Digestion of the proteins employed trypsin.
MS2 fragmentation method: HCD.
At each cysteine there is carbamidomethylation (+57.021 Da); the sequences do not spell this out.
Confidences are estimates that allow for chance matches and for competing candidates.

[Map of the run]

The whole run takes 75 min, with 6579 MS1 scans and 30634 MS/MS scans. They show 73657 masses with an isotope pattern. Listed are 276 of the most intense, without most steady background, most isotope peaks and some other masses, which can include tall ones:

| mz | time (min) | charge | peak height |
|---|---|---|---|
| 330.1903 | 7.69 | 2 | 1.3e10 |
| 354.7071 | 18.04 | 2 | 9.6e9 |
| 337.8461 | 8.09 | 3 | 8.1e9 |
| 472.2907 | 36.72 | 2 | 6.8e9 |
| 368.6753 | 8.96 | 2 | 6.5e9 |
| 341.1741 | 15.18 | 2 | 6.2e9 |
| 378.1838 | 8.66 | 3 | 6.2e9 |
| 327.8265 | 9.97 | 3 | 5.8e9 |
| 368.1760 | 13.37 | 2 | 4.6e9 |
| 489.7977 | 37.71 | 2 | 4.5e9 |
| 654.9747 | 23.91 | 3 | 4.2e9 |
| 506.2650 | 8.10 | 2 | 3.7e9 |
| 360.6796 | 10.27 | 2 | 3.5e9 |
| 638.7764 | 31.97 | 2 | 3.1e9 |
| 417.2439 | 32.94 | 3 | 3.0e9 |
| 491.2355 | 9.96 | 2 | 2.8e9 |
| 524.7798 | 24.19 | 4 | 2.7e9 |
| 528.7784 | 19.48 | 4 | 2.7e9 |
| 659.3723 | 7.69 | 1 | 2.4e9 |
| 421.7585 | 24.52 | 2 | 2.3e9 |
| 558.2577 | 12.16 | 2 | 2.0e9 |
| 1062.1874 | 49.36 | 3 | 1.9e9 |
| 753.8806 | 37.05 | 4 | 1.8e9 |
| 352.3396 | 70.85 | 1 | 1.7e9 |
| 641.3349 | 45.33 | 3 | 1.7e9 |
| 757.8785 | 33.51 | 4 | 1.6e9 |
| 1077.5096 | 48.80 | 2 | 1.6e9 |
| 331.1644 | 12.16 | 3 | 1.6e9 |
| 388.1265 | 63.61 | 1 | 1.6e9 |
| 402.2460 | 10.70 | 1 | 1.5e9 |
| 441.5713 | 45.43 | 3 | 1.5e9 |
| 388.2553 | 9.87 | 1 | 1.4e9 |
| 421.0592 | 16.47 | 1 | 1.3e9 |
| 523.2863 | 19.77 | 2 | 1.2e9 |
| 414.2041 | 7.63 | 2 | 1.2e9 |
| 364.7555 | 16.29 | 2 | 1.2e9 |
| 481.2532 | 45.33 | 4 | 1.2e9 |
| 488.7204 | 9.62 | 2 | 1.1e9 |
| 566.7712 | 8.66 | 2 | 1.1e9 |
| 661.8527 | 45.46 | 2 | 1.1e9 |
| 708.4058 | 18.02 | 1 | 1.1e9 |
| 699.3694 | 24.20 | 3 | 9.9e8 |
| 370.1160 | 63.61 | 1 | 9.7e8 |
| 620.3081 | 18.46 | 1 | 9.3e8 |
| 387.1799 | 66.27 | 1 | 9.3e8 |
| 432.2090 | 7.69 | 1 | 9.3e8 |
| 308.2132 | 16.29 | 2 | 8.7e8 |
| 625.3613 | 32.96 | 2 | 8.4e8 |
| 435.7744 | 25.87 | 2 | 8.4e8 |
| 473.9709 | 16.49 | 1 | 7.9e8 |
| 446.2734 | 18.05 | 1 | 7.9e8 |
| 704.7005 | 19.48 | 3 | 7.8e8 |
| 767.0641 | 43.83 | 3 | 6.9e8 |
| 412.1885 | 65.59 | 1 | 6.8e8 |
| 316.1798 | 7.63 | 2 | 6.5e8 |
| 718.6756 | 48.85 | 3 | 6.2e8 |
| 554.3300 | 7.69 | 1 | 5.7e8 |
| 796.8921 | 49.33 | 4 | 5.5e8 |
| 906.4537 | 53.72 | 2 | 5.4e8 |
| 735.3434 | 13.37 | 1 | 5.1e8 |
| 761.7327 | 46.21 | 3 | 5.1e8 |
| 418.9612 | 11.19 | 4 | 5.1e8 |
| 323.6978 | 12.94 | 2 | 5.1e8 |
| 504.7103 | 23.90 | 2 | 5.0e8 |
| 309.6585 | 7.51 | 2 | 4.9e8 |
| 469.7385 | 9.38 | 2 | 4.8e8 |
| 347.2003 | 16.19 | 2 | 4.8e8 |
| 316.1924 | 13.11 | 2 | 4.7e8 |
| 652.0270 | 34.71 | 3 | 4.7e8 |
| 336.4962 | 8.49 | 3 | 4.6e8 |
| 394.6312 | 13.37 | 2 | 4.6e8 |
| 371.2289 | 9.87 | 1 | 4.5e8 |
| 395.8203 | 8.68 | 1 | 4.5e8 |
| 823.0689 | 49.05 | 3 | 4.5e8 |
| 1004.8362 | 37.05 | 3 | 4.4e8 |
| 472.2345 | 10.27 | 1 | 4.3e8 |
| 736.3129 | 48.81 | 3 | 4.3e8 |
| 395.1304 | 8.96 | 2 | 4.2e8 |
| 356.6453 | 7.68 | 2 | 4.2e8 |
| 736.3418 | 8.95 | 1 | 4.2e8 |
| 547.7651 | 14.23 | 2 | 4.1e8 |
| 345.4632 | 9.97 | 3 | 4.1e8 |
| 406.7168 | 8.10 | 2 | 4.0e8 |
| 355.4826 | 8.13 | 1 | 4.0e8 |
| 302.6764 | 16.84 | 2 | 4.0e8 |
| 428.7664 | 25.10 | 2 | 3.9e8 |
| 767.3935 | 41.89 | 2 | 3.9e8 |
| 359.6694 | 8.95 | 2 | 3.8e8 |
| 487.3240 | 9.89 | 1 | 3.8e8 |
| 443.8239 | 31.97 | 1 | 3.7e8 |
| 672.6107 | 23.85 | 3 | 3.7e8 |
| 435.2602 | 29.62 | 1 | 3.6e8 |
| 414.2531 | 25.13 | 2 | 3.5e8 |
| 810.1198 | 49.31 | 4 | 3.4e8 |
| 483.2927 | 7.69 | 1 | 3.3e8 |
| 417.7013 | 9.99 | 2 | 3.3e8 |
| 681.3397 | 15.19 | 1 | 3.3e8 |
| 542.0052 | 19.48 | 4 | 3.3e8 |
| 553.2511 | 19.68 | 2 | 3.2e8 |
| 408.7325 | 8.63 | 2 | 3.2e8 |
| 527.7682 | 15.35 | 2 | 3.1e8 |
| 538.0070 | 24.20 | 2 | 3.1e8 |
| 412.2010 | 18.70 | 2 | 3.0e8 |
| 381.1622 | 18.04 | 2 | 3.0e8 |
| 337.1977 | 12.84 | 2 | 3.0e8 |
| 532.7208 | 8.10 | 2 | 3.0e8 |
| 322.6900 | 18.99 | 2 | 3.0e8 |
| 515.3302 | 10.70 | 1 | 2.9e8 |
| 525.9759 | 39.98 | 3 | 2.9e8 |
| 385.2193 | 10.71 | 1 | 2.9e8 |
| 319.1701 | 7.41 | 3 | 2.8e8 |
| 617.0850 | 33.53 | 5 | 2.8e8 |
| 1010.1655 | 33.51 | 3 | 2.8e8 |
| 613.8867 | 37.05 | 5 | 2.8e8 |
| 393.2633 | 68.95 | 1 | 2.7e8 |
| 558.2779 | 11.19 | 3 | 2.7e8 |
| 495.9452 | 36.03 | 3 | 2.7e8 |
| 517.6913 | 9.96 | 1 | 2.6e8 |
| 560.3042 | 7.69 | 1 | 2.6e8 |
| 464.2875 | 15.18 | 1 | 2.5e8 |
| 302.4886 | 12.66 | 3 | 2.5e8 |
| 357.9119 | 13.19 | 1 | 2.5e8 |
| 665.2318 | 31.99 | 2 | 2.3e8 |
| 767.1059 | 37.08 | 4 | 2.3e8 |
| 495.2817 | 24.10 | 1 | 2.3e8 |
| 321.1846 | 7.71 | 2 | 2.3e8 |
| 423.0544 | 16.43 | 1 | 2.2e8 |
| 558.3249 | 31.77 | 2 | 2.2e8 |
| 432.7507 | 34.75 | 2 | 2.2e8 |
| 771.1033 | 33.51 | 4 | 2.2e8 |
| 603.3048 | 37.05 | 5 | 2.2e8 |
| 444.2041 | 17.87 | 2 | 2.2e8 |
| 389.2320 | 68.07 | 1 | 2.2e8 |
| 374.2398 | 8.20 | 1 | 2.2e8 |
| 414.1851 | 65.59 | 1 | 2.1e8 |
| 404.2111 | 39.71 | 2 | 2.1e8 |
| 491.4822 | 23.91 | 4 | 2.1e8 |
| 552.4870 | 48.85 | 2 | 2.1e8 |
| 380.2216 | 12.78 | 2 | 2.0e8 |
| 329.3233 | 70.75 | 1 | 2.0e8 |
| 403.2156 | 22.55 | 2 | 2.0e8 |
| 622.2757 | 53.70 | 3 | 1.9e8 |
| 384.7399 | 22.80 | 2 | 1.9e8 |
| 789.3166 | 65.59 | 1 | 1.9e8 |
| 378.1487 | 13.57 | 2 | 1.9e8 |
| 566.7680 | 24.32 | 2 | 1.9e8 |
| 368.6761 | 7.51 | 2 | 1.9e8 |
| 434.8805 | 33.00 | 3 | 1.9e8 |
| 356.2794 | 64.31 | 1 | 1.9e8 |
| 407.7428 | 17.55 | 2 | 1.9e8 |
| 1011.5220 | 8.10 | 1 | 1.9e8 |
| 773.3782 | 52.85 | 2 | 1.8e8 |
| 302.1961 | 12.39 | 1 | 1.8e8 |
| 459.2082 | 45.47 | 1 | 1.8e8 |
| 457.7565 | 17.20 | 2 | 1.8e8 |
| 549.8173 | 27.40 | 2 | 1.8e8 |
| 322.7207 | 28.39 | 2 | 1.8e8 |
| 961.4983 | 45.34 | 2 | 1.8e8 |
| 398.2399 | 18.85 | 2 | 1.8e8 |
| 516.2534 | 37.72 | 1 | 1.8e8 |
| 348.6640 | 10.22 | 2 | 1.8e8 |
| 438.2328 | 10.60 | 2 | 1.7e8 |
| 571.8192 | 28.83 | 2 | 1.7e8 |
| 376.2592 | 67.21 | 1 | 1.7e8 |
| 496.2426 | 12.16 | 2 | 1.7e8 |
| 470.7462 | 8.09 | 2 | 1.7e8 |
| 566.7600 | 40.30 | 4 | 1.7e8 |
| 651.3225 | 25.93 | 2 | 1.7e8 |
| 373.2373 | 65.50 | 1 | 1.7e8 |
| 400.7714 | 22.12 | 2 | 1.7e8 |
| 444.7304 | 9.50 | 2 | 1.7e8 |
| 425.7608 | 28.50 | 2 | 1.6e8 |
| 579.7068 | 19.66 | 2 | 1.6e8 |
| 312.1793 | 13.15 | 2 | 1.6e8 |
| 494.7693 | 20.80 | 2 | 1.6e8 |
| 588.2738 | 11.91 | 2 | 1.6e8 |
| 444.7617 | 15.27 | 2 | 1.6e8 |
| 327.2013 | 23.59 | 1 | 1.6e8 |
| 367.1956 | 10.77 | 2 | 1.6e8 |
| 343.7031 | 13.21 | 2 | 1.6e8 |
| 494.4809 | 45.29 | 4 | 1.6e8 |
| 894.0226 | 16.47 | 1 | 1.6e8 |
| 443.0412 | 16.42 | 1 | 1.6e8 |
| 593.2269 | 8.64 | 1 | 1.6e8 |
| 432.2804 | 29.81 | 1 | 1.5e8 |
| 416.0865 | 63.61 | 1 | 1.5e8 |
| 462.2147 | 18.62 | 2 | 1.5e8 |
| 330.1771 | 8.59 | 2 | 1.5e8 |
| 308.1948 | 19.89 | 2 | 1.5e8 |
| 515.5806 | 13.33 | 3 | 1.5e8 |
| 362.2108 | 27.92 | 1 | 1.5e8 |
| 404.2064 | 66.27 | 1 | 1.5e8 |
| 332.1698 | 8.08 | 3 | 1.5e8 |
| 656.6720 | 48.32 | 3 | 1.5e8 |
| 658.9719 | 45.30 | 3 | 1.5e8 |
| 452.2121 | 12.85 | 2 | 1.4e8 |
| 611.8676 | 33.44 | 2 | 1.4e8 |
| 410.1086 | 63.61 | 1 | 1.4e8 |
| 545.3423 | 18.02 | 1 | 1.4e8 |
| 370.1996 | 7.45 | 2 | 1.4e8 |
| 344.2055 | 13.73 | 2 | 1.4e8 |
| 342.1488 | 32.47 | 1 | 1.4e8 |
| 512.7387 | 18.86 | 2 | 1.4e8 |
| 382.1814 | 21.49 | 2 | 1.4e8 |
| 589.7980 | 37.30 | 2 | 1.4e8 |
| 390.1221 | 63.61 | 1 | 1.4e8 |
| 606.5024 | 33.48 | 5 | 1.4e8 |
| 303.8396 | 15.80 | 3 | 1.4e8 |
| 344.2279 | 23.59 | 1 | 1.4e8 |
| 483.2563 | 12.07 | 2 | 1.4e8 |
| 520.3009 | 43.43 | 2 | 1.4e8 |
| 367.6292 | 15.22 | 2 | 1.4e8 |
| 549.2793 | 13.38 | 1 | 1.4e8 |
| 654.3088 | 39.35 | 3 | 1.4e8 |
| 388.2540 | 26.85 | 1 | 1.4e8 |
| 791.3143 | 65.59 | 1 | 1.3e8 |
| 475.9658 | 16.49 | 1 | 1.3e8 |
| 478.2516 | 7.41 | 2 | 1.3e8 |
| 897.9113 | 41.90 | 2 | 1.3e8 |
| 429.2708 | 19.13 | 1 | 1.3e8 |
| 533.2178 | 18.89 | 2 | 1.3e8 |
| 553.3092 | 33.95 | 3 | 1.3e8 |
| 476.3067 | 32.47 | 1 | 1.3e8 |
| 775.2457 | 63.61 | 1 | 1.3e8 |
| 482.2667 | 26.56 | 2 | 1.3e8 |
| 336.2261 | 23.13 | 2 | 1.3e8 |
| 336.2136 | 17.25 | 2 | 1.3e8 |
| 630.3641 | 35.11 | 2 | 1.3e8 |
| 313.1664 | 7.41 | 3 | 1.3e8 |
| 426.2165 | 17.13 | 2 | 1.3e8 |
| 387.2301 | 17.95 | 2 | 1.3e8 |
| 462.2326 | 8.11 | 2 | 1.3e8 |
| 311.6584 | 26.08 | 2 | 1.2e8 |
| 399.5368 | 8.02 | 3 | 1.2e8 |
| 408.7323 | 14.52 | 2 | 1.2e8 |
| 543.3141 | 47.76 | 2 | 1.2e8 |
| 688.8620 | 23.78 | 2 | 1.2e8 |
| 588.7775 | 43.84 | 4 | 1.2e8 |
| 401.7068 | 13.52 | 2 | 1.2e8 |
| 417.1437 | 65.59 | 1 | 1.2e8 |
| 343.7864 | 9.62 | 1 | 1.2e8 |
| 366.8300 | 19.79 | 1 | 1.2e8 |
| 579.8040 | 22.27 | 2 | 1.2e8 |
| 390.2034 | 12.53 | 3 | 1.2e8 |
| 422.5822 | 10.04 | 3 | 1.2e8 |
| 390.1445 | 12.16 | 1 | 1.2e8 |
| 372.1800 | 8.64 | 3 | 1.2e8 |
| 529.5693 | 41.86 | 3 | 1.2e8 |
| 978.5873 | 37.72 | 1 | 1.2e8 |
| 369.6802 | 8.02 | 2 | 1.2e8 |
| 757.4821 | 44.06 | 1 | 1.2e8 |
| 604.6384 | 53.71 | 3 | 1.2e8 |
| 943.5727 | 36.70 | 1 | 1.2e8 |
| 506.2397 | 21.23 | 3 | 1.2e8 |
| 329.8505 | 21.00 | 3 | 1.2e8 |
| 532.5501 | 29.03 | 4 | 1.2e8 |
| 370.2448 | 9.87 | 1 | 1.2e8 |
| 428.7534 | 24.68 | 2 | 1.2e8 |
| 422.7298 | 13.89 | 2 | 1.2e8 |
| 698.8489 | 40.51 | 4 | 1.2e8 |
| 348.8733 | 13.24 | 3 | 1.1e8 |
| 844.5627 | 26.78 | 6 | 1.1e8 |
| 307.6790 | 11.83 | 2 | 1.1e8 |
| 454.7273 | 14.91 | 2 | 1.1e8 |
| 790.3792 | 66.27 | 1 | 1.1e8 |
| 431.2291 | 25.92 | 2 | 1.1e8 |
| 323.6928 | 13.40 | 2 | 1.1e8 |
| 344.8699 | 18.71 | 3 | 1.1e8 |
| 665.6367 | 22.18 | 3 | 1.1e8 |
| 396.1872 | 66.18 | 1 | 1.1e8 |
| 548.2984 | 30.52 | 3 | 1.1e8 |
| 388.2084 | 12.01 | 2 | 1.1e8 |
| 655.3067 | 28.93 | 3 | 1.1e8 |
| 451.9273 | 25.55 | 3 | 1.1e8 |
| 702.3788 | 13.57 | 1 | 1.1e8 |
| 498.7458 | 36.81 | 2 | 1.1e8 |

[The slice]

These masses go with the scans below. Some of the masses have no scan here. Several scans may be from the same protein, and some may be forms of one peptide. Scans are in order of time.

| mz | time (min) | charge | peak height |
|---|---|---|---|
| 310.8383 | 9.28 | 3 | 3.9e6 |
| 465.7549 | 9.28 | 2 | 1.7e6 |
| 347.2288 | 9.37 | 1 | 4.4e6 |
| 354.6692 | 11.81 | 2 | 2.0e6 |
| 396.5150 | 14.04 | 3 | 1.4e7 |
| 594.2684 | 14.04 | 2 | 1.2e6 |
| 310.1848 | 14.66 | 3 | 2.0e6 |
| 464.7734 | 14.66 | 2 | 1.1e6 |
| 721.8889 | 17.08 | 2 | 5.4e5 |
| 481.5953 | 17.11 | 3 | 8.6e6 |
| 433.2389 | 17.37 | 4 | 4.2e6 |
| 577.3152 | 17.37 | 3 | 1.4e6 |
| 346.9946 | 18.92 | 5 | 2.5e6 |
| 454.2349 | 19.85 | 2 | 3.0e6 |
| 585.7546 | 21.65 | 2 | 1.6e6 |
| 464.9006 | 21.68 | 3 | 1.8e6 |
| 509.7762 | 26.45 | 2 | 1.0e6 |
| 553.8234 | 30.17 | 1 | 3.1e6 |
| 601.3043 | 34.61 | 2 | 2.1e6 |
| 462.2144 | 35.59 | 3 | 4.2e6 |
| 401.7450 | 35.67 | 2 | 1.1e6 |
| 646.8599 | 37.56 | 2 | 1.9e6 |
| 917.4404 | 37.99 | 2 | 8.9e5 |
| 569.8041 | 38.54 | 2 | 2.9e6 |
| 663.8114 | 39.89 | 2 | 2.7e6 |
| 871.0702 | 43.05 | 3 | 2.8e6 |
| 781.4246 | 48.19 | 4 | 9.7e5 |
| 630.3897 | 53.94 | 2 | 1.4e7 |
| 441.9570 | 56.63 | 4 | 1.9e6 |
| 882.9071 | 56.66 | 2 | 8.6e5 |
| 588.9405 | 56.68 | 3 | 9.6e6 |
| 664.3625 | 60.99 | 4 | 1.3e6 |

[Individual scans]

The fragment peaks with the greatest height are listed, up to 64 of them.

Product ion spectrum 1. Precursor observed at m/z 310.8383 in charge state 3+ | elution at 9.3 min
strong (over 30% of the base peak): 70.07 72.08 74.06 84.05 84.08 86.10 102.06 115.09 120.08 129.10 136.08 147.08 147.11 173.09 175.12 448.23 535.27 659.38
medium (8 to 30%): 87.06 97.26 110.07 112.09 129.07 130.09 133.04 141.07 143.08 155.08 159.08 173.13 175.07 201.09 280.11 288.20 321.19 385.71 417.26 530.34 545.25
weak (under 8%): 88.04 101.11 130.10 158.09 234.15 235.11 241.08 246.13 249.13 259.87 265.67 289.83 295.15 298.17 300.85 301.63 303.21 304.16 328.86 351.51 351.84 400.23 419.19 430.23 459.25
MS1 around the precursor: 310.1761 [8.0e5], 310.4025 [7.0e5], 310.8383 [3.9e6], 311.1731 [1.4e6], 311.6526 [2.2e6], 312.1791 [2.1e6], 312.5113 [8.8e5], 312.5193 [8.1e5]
Call: AAEELNKR
ID confidence: 99%
Marked peaks:
175.12 y1
303.21 y2
417.26 y3
530.34 y4
265.67 y4 2+
659.38 y5
430.23 y7 2+
143.08 b2
158.09 y1-NH3
400.23 y3-NH3
321.19 y5-H2O 2+
385.71 y6-H2O 2+
115.09 a2
84.05 immonium E-H2O
84.08 immonium K-NH3
86.10 immonium L/I
87.06 immonium N
101.11 immonium K
102.06 immonium E
112.09 immonium R-NH3

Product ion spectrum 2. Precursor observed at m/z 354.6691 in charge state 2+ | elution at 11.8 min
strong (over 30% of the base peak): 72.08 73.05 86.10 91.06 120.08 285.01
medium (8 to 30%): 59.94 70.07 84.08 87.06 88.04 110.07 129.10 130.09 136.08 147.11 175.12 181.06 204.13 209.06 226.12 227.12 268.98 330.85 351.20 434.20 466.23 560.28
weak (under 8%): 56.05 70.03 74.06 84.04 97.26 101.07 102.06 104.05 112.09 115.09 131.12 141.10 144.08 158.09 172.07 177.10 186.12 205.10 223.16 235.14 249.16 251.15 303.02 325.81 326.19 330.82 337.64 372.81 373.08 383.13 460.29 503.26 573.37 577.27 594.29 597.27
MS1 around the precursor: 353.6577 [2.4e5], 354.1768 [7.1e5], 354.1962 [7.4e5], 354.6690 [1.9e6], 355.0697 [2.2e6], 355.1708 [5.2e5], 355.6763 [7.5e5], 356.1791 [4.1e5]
Call: NGADFGK
ID confidence: 99%
Marked peaks:
147.11 y1
204.13 y2
351.20 y3
466.23 y4
594.29 y6
172.07 b2
129.10 y1-H2O
130.09 y1-NH3
186.12 y2-H2O
87.06 a1
144.08 a2
84.08 immonium K-NH3
88.04 immonium D
120.08 immonium F

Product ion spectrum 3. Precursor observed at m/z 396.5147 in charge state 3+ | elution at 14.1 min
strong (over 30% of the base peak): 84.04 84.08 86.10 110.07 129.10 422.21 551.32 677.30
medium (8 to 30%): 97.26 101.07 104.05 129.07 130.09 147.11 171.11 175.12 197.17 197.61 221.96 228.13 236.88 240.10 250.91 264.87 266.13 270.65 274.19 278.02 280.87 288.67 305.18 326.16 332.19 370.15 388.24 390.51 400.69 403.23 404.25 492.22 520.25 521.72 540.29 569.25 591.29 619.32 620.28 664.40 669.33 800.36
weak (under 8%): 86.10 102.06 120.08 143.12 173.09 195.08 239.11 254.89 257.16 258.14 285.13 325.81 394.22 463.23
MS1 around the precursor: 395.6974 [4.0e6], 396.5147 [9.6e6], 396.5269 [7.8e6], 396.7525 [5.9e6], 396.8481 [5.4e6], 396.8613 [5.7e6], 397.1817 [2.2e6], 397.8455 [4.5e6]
Call: QQMMEHEVR
ID confidence: 99%
Marked peaks:
175.12 y1
274.19 y2
403.23 y3
540.29 y4
270.65 y4 2+
669.33 y5
800.36 y6
400.69 y6 2+
257.16 y2-NH3
326.16 y5-H2O 2+
521.72 y8-NH3 2+
239.11 b2-H2O
240.10 b2-NH3
370.15 b3-H2O
101.07 a1
390.51 p-H2O 3+
84.04 immonium E-H2O
102.06 immonium E
104.05 immonium M
110.07 immonium H

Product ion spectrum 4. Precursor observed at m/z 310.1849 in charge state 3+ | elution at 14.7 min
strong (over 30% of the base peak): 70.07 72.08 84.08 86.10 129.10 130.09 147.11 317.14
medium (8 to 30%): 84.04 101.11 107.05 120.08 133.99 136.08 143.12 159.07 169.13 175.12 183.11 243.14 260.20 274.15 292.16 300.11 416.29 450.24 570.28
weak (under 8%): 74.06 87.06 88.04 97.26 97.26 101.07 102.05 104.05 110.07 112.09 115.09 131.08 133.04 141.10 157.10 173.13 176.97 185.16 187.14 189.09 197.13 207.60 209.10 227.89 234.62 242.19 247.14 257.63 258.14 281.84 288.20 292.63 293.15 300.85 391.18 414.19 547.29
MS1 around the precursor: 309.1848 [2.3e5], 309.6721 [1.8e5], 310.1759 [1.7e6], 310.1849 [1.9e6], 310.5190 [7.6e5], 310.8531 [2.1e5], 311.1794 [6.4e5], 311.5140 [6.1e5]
Call: CRPVGVLK
ID confidence: 98%
Marked peaks:
147.11 y1
74.06 y1 2+
260.20 y2
416.29 y4
317.14 b2
159.07 b2 2+
414.19 b3
207.60 b3 2+
570.28 b5
129.10 y1-H2O
130.09 y1-NH3
242.19 y2-H2O
300.11 b2-NH3
133.04 a1
157.10 int. VG
169.13 int. PV-CO
197.13 int. PV
70.07 immonium P
72.08 immonium V
84.08 immonium K-NH3
86.10 immonium L/I
101.11 immonium K
112.09 immonium R-NH3

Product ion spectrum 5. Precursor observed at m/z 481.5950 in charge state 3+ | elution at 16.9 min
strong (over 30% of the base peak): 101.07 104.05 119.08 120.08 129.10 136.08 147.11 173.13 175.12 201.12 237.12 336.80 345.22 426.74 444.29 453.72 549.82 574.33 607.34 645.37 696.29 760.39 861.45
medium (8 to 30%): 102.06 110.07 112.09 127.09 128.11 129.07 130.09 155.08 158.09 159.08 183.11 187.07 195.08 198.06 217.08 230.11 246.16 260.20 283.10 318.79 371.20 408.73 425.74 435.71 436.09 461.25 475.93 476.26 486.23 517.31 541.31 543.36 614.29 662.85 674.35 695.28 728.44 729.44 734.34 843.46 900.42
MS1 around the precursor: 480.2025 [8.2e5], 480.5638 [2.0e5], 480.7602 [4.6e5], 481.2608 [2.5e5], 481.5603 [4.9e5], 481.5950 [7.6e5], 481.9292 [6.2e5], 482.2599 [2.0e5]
Call: TQDVRN[Deamidated]GQVVVAR
ID confidence: 95%
Marked peaks:
175.12 y1
246.16 y2
345.22 y3
444.29 y4
543.36 y5
728.44 y7
549.82 y10 2+
607.34 y11 2+
230.11 b2
900.42 b8
158.09 y1-NH3
541.31 y10-NH3 2+
662.85 y12-NH3 2+
371.20 int. DVR
486.23 int. DVRN[Deamidated]
101.07 immonium Q
112.09 immonium R-NH3

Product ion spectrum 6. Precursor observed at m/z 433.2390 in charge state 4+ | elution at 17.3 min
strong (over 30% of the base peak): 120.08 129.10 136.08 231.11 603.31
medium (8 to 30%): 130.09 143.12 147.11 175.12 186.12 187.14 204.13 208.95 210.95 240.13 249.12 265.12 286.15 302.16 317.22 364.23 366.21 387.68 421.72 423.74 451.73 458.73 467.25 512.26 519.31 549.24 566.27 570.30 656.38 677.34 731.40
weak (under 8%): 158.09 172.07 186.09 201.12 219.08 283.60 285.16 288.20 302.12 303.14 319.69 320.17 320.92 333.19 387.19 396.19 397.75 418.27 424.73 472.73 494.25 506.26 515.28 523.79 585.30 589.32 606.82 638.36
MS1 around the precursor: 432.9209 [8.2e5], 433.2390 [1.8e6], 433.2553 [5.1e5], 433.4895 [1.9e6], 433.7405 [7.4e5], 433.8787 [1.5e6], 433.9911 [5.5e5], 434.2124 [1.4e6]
Call: YRNDKNGIIHTTIGK
ID confidence: 99%
Marked peaks:
147.11 y1
204.13 y2
317.22 y3
418.27 y4
519.31 y5
656.38 y6
320.17 b2
549.24 b4
677.34 b5
129.10 y1-H2O
130.09 y1-NH3
186.12 y2-H2O
201.12 y4-NH3 2+
638.36 y6-H2O
319.69 y6-H2O 2+
302.16 b2-H2O
303.14 b2-NH3
387.19 b6-H2O 2+
387.68 b6-NH3 2+
472.73 b8-NH3 2+
285.16 int. NGI
364.23 int. IIH
136.08 immonium Y

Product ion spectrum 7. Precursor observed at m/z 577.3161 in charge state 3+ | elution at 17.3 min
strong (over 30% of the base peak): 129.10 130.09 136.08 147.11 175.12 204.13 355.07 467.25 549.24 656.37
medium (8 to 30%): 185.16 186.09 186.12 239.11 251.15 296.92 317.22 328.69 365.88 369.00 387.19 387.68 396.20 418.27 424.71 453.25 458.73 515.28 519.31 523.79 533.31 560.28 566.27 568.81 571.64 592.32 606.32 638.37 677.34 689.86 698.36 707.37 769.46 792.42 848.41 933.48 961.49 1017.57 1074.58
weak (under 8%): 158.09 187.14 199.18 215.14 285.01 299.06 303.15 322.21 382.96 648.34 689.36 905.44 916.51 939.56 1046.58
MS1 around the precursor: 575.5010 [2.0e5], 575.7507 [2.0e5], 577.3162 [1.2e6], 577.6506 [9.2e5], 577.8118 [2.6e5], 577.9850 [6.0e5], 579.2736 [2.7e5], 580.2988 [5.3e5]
Same neutral mass as scan 6, in a different charge state and at about the same time. Recurring here: scan 6's b4, b5, y1, y2, y3, y4, y5 and y6.
Call: YRNDKNGIIHTTIGK
ID confidence: 99%
Marked peaks:
147.11 y1
204.13 y2
317.22 y3
418.27 y4
519.31 y5
656.37 y6
328.69 y6 2+
769.46 y7
939.56 y9
549.24 b4
677.34 b5
396.20 b6 2+
848.41 b7
424.71 b7 2+
961.49 b8
1074.58 b9
606.32 b10 2+
707.37 b12 2+
792.42 b14 2+
129.10 y1-H2O
130.09 y1-NH3
186.12 y2-H2O
251.15 y5-H2O 2+
638.37 y6-H2O
303.15 b2-NH3
387.19 b6-H2O 2+
387.68 b6-NH3 2+
648.34 b11-NH3 2+
698.36 b12-H2O 2+
1046.58 a9
571.64 p-NH3 3+
187.14 int. TI-CO
215.14 int. TI
239.11 int. HT
453.25 int. IHTT
136.08 immonium Y

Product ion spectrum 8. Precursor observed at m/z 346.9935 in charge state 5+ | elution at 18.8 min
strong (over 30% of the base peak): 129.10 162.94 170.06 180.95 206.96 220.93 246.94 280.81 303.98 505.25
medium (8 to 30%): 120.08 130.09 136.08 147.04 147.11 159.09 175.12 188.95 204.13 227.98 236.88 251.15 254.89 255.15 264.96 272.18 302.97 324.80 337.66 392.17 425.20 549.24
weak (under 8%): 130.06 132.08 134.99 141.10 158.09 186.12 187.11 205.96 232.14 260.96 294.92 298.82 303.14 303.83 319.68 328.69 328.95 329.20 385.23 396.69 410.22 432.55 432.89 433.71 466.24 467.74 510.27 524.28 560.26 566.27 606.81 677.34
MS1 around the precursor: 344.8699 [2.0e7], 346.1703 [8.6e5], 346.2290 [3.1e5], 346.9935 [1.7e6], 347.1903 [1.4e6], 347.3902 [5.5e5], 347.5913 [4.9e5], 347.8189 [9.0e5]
Compared with scan 6, the neutral mass is about 1.00 Da heavier. The peaks in common include that scan's b4, b5, y1 and y2.
Call: YRNDKN[Deamidated]GIIHTTIGK
ID confidence: 50%
Close rivals: YRNDKNGIIHTTIGK with an M+1 precursor 30%; something else 20%
The 1 Da shift has two readings: isotope or deamidation.
Marked peaks (top candidate):
147.11 y1
204.13 y2
328.69 y6 2+
385.23 y7 2+
549.24 b4
677.34 b5
396.69 b6 2+
425.20 b7 2+
606.81 b10 2+
129.10 y1-H2O
130.09 y1-NH3
186.12 y2-H2O
187.11 y2-NH3
319.68 y6-H2O 2+
303.14 b2-NH3
136.08 immonium Y

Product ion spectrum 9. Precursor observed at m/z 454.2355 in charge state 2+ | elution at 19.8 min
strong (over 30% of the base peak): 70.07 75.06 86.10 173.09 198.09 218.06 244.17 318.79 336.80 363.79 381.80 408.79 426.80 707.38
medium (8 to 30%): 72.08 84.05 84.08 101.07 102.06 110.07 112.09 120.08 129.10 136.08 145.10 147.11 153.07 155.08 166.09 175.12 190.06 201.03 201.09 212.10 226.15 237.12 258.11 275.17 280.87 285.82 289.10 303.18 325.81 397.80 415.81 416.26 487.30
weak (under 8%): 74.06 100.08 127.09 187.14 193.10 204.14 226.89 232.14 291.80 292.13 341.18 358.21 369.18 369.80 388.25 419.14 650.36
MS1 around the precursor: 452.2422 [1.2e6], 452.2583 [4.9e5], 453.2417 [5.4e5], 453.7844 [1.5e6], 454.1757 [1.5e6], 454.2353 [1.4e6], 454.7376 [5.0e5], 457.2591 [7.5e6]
Call: AEGYALAGR
ID confidence: 99%
Marked peaks:
175.12 y1
232.14 y2
303.18 y3
416.26 y4
487.30 y5
650.36 y6
707.38 y7
201.09 b2
258.11 b3
173.09 a2
84.05 immonium E-H2O
86.10 immonium L/I
102.06 immonium E
112.09 immonium R-NH3
136.08 immonium Y

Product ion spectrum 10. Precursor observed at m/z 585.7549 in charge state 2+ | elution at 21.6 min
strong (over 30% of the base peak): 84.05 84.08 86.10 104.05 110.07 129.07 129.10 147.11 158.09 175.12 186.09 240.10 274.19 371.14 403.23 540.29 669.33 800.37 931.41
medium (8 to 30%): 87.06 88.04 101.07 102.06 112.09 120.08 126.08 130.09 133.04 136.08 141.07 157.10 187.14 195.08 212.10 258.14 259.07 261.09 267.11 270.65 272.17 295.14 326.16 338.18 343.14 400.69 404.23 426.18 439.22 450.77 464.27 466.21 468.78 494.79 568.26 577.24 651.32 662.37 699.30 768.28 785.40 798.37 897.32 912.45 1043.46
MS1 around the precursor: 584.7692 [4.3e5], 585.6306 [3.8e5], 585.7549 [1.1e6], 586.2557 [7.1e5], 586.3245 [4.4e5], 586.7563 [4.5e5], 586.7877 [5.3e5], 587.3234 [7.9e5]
Compared with scan 3, this peptide measures about 17.03 Da lighter. The peaks in common include that scan's y1, y2, y3, y4, y4 2+, y5, y6 and y6 2+.
Call: [Gln->pyro-Glu]-QQMMEHEVR
ID confidence: 99%
Marked peaks:
175.12 y1
274.19 y2
403.23 y3
540.29 y4
270.65 y4 2+
669.33 y5
800.37 y6
400.69 y6 2+
931.41 y7
466.21 y7 2+
240.10 b2
371.14 b3
768.28 b6
897.32 b7
158.09 y1-NH3
651.32 y5-H2O
326.16 y5-H2O 2+
84.05 a1
212.10 a2
343.14 a3
577.24 p-NH3 2+
261.09 int. ME
267.11 int. EH
101.07 immonium Q
102.06 immonium E
104.05 immonium M
110.07 immonium H
112.09 immonium R-NH3

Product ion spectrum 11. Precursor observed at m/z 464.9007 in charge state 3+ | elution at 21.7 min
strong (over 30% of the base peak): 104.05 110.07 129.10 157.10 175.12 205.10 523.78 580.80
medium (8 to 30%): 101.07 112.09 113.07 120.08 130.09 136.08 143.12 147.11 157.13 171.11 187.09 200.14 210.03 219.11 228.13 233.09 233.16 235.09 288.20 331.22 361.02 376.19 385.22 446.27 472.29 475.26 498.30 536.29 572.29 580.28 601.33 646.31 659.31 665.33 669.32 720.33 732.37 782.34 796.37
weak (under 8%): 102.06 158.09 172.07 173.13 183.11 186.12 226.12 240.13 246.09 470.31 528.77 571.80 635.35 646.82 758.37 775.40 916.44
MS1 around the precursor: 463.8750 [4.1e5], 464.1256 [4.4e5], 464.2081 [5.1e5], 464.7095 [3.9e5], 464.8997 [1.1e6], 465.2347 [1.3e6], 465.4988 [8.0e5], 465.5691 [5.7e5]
Call: TMNLGTVSEERR
ID confidence: 99%
Marked peaks:
175.12 y1
331.22 y2
775.40 y6
523.78 y9 2+
580.80 y10 2+
233.09 b2
158.09 y1-NH3
659.31 y5-NH3
758.37 y6-NH3
916.44 y8-NH3
571.80 y10-H2O 2+
572.29 y10-NH3 2+
205.10 a2
102.06 immonium E
104.05 immonium M
112.09 immonium R-NH3

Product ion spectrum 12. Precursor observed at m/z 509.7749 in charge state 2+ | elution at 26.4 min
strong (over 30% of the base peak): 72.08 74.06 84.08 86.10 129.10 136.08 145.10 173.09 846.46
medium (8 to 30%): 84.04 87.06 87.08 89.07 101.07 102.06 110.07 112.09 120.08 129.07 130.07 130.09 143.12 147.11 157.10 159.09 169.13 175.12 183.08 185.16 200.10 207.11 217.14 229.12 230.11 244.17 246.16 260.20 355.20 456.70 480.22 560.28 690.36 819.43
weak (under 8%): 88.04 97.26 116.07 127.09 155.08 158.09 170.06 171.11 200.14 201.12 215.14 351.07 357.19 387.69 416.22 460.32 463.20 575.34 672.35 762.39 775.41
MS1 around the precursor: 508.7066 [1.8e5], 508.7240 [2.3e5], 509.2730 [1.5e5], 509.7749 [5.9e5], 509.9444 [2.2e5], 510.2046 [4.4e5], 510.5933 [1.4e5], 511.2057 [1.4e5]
Call: TAGVDDSILK
ID confidence: 99%
Marked peaks:
147.11 y1
260.20 y2
460.32 y4
575.34 y5
690.36 y6
846.46 y8
173.09 b2
230.11 b3
129.10 y1-H2O
130.09 y1-NH3
672.35 y6-H2O
155.08 b2-H2O
74.06 a1
145.10 a2
101.07 int. AG-CO
129.07 int. AG
157.10 int. GV
201.12 int. SI
72.08 immonium V
84.08 immonium K-NH3
86.10 immonium L/I
88.04 immonium D

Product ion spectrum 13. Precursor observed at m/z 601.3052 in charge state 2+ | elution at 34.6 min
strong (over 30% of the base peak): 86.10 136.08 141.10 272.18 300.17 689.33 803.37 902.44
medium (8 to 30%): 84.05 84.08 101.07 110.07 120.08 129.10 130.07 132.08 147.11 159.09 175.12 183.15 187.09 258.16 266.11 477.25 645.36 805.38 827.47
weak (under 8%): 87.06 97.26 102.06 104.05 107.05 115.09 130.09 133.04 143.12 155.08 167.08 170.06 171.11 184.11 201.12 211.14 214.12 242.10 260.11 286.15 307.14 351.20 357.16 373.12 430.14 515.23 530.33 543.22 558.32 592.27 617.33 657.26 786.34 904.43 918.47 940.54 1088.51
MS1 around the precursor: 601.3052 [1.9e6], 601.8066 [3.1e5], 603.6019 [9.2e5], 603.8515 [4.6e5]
Call: LWVNPDCGLK
ID confidence: 99%
Marked peaks:
147.11 y1
477.25 y4
592.27 y5
689.33 y6
803.37 y7
902.44 y8
1088.51 y9
300.17 b2
129.10 y1-H2O
130.09 y1-NH3
786.34 y7-NH3
272.18 a2
143.12 int. GL-CO
171.11 int. GL
214.12 int. VN
258.16 int. WV-CO
286.15 int. WV
373.12 int. PDC
430.14 int. PDCG
543.22 int. PDCGL
84.08 immonium K-NH3
86.10 immonium L/I
87.06 immonium N
133.04 immonium C(cam)
159.09 immonium W

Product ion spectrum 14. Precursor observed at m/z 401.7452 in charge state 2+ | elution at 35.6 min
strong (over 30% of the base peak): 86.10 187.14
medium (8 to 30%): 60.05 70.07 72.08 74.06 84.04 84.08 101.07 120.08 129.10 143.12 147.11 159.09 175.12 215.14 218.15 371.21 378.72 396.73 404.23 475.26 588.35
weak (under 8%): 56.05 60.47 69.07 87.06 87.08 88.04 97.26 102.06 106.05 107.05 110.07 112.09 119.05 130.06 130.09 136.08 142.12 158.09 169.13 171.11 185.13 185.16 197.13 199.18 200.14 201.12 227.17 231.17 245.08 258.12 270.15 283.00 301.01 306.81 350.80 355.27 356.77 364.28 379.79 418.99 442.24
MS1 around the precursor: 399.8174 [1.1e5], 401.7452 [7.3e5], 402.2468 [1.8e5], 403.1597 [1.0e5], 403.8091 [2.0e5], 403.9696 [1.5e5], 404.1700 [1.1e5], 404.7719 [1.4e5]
Call: TLLAWAK
ID confidence: 99%
Marked peaks:
147.11 y1
218.15 y2
404.23 y3
475.26 y4
588.35 y5
215.14 b2
129.10 y1-H2O
130.09 y1-NH3
200.14 y2-H2O
201.12 y2-NH3
197.13 b2-H2O
74.06 a1
187.14 a2
185.13 int. LA
199.18 int. LL-CO
227.17 int. LL
258.12 int. AW
371.21 int. LAW
442.24 int. LAWA
84.08 immonium K-NH3
86.10 immonium L/I
159.09 immonium W

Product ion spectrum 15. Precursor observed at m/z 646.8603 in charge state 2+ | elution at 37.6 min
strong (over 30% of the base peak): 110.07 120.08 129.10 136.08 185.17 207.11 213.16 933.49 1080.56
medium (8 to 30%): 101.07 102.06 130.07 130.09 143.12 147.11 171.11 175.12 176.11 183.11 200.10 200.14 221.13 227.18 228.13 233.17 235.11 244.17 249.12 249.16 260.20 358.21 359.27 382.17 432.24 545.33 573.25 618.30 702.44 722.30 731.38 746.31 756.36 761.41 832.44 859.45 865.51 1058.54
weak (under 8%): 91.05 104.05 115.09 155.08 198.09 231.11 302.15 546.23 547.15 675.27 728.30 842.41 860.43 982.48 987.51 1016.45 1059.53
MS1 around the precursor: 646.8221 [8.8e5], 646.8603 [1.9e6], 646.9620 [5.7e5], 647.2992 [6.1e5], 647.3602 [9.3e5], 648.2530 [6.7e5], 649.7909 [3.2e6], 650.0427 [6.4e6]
Call: IVFTATDADVIK
ID confidence: 99%
Marked peaks:
147.11 y1
260.20 y2
359.27 y3
545.33 y5
761.41 y7
832.44 y8
933.49 y9
1080.56 y10
213.16 b2
129.10 y1-H2O
130.09 y1-NH3
185.17 a2
120.08 immonium F

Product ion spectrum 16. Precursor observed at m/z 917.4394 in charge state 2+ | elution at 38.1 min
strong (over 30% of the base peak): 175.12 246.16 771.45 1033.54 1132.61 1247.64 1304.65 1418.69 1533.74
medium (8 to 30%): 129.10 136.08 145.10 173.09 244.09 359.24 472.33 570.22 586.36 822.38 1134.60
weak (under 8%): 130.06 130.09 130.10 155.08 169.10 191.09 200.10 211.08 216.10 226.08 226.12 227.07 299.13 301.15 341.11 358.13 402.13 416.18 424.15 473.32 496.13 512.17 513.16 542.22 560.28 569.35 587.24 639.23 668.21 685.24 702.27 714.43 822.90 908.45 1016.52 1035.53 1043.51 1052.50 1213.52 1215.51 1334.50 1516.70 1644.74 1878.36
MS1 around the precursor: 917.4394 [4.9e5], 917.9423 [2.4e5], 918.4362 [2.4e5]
Call: TAQDNGDVDFGQNLIAR
ID confidence: 99%
Marked peaks:
175.12 y1
246.16 y2
359.24 y3
472.33 y4
586.36 y5
714.43 y6
771.45 y7
1033.54 y9
1132.61 y10
1247.64 y11
1304.65 y12
1418.69 y13
1533.74 y14
173.09 b2
301.15 b3
416.18 b4
587.24 b6
702.27 b7
1016.52 y9-NH3
1516.70 y14-NH3
822.38 y15-H2O 2+
822.90 y15-NH3 2+
155.08 b2-H2O
570.22 b6-NH3
685.24 b7-NH3
145.10 a2
908.45 p-H2O 2+
200.10 int. AQ
216.10 int. QD-CO
244.09 int. QD

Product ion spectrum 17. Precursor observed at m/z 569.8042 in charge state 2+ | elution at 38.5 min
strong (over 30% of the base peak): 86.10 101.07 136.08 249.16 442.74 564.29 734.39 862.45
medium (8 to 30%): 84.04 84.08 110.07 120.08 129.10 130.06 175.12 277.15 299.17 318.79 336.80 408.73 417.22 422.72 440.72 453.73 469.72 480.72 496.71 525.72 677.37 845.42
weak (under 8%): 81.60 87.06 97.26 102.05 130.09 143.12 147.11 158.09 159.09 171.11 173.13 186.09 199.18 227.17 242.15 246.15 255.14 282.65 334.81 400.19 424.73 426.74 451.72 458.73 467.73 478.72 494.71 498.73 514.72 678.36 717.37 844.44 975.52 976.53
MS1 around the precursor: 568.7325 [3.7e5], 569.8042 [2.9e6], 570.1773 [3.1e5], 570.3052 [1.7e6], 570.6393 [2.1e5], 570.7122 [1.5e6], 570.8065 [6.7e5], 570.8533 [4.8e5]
Call: YLQGLFGNAR
ID confidence: 99%
Marked peaks:
175.12 y1
246.15 y2
417.22 y4
564.29 y5
282.65 y5 2+
677.37 y6
734.39 y7
862.45 y8
277.15 b2
158.09 y1-NH3
400.19 y4-NH3
717.37 y7-NH3
845.42 y8-NH3
249.16 a2
143.12 int. GL-CO
171.11 int. GL
186.09 int. QG
242.15 int. LQ
299.17 int. LQG
84.04 immonium Q-NH3
86.10 immonium L/I
87.06 immonium N
101.07 immonium Q
120.08 immonium F
136.08 immonium Y

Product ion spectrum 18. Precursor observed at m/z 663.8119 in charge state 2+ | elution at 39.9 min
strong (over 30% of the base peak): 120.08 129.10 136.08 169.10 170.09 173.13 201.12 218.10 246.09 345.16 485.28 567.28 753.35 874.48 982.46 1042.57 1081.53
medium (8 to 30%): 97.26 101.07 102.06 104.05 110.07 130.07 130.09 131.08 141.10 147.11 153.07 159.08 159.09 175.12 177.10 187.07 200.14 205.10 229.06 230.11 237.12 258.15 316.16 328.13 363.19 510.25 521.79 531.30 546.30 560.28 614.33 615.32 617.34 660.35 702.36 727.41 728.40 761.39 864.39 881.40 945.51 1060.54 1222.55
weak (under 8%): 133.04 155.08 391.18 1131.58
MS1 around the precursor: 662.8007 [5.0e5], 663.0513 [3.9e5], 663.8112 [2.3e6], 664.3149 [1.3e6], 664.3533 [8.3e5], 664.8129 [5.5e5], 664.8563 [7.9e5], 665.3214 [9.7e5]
Call: not identified

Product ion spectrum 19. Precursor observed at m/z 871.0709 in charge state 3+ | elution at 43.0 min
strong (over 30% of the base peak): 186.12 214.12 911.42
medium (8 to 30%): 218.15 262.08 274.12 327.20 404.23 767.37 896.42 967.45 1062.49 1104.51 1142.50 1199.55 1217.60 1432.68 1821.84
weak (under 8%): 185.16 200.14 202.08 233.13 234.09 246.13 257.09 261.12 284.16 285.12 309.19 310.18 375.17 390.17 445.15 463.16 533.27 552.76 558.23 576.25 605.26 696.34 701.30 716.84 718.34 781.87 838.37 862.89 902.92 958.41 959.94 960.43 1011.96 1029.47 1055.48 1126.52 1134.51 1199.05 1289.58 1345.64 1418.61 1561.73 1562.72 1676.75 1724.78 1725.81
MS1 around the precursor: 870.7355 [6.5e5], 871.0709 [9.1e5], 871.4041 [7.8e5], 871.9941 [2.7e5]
Call: NVLCTSNPYESELHAEAYEWAK
ID confidence: 90%
Marked peaks:
218.15 y2
404.23 y3
533.27 y4
696.34 y5
767.37 y6
896.42 y7
967.45 y8
1104.51 y9
552.76 y9 2+
1217.60 y10
1562.72 y13
781.87 y13 2+
1199.55 y20 2+
214.12 b2
327.20 b3
200.14 y2-H2O
902.92 y15-H2O 2+
959.94 y16-H2O 2+
960.43 y16-NH3 2+
309.19 b3-H2O
310.18 b3-NH3
186.12 a2
202.08 int. SN
233.13 int. PY-CO
234.09 int. CT-CO
246.13 int. LC-CO
261.12 int. PY
262.08 int. CT
274.12 int. LC
375.17 int. LCT
390.17 int. PYE
463.16 int. CTSN

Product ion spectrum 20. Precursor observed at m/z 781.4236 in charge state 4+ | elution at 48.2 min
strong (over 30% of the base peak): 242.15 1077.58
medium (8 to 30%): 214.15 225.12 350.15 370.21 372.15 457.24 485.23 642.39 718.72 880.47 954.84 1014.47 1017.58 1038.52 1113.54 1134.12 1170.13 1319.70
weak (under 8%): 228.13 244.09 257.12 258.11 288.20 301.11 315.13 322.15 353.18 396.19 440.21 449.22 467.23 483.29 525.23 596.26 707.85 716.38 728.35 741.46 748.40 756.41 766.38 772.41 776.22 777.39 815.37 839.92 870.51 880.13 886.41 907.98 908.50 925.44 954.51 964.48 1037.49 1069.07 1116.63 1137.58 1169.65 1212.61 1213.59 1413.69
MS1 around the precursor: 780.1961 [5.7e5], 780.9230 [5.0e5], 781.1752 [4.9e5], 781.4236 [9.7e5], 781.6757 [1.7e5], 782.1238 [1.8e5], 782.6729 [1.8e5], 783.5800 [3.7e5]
Call: LQELGGGEAIPLEGREENIVFEVPKELR with an M+1 precursor
ID confidence: 90%
Marked peaks:
288.20 y2
642.39 y5
741.46 y6
870.51 y7
1017.58 y8
1116.63 y9
907.98 y15 2+
1077.58 y18 2+
718.72 y18 3+
1134.12 y19 2+
756.41 y19 3+
1169.65 y20 2+
1319.70 y24 2+
880.13 y24 3+
242.15 b2
1069.07 y18-NH3 2+
225.12 b2-NH3
353.18 b3-H2O
214.15 a2
228.13 int. NI
244.09 int. EN
258.11 int. QE
301.11 int. GGGE
315.13 int. GGEA
880.47 y24 3+ 13C

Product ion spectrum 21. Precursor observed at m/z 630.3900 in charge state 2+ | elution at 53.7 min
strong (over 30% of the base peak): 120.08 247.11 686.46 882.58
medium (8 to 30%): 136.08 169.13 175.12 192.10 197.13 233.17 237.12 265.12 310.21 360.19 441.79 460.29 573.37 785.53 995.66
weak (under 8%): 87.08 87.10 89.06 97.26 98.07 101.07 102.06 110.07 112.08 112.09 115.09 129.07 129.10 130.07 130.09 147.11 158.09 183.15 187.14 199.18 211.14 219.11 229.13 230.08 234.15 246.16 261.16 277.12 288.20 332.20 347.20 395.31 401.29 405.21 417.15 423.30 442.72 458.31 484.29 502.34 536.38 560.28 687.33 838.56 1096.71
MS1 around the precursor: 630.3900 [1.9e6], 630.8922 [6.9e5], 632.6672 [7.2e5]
Call: YTLPVLILTAR
ID confidence: 99%
Marked peaks:
175.12 y1
246.16 y2
347.20 y3
460.29 y4
573.37 y5
686.46 y6
785.53 y7
882.58 y8
441.79 y8 2+
995.66 y9
1096.71 y10
265.12 b2
158.09 y1-NH3
229.13 y2-NH3
247.11 b2-H2O
360.19 b3-H2O
237.12 a2
169.13 int. PV-CO
183.15 int. LP-CO
197.13 int. PV
211.14 int. LP
310.21 int. LPV
423.30 int. LPVL
536.38 int. PVLIL
112.09 immonium R-NH3
136.08 immonium Y

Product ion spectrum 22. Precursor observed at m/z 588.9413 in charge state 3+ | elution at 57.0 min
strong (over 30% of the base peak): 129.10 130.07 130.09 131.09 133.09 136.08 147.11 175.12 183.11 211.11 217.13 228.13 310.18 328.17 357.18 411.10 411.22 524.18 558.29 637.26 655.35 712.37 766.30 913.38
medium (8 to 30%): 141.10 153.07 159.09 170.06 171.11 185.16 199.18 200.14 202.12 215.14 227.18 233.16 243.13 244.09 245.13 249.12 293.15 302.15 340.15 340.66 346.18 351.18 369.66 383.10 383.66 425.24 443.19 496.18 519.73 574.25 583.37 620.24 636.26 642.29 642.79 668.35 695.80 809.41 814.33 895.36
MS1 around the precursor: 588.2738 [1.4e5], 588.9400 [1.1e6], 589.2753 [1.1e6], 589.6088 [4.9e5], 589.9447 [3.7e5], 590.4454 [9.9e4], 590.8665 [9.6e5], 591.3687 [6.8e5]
Call: LNELLEFPTPFTYK + an iron(III) ion in place of three protons (+52.911 Da) (site open)
ID confidence: 90%
Marked peaks:
147.11 y1
310.18 y2
411.22 y3
558.29 y4
655.35 y5
328.17 y5 2+
228.13 b2
636.26 b5
129.10 y1-H2O
130.09 y1-NH3
293.15 y2-NH3
211.11 b2-NH3
200.14 a2
346.18 int. FPT
136.08 immonium Y

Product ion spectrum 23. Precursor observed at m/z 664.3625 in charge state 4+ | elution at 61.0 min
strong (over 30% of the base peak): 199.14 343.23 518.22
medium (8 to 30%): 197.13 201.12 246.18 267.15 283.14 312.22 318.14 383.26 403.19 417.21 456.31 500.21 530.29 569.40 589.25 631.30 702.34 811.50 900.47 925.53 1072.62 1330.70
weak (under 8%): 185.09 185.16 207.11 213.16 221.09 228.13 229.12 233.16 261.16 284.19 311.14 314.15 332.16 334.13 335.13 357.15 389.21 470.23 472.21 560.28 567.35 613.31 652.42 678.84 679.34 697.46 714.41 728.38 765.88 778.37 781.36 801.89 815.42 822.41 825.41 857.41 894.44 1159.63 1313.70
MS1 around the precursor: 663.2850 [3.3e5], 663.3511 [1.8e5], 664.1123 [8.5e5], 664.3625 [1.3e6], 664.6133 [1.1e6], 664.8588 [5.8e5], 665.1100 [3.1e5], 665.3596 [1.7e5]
Call: VVIAPSFADIFYGNSFNNQLLPVK with an M+1 precursor
ID confidence: 90%
Marked peaks:
246.18 y2
343.23 y3
456.31 y4
569.40 y5
697.46 y6
811.50 y7
925.53 y8
1072.62 y9
1159.63 y10
1330.70 y12
199.14 b2
312.22 b3
383.26 b4
567.35 b6
714.41 b7
900.47 b9
1313.70 y12-NH3
185.09 int. PS
185.16 int. VI-CO
197.13 int. PV
201.12 int. DI-CO
213.16 int. VI
221.09 int. YG
229.12 int. DI
233.16 int. IF-CO
261.16 int. IF
283.14 int. FY-CO
284.19 int. VIA
311.14 int. FY
314.15 int. PSF-H2O
332.16 int. PSF
334.13 int. FAD
335.13 int. YGN
357.15 int. NNQ
403.19 int. APSF
470.23 int. NNQL
518.22 int. PSFAD
631.30 int. PSFADI

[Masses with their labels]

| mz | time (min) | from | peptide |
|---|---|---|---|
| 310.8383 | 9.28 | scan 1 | AAEELNKR |
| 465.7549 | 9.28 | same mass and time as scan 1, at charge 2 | AAEELNKR |
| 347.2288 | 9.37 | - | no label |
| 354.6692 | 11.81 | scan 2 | NGADFGK |
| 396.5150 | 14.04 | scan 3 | QQMMEHEVR |
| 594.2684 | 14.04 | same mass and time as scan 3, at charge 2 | QQMMEHEVR |
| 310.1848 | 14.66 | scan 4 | CRPVGVLK |
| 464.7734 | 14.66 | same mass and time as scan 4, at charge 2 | CRPVGVLK |
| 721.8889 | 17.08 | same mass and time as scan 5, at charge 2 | TQDVRN[Deamidated]GQVVVAR |
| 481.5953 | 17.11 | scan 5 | TQDVRN[Deamidated]GQVVVAR |
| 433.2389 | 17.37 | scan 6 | YRNDKNGIIHTTIGK |
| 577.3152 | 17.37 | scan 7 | YRNDKNGIIHTTIGK |
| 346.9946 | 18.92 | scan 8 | YRNDKN[Deamidated]GIIHTTIGK (uncertain) |
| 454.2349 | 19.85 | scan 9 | AEGYALAGR |
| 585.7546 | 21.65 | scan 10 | [Gln->pyro-Glu]-QQMMEHEVR |
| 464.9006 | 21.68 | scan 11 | TMNLGTVSEERR |
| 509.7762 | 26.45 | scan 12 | TAGVDDSILK |
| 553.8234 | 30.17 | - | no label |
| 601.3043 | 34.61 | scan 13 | LWVNPDCGLK |
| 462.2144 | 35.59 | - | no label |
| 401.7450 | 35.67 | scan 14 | TLLAWAK |
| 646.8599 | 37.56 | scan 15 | IVFTATDADVIK |
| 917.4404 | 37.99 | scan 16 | TAQDNGDVDFGQNLIAR |
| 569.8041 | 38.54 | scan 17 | YLQGLFGNAR |
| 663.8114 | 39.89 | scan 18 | no label |
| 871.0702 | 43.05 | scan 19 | NVLCTSNPYESELHAEAYEWAK |
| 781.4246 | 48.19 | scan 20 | LQELGGGEAIPLEGREENIVFEVPKELR with an M+1 precursor |
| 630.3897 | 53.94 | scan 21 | YTLPVLILTAR |
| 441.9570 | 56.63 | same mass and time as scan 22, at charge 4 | LNELLEFPTPFTYK with an iron(III) ion in place of three protons (+52.911 Da); the site is not settled |
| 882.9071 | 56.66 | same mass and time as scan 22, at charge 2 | LNELLEFPTPFTYK with an iron(III) ion in place of three protons (+52.911 Da) (unlocalised) |
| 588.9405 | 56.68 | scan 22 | LNELLEFPTPFTYK with an iron(III) ion in place of three protons (+52.911 Da); the site is not settled |
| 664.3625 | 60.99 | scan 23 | VVIAPSFADIFYGNSFNNQLLPVK with an M+1 precursor |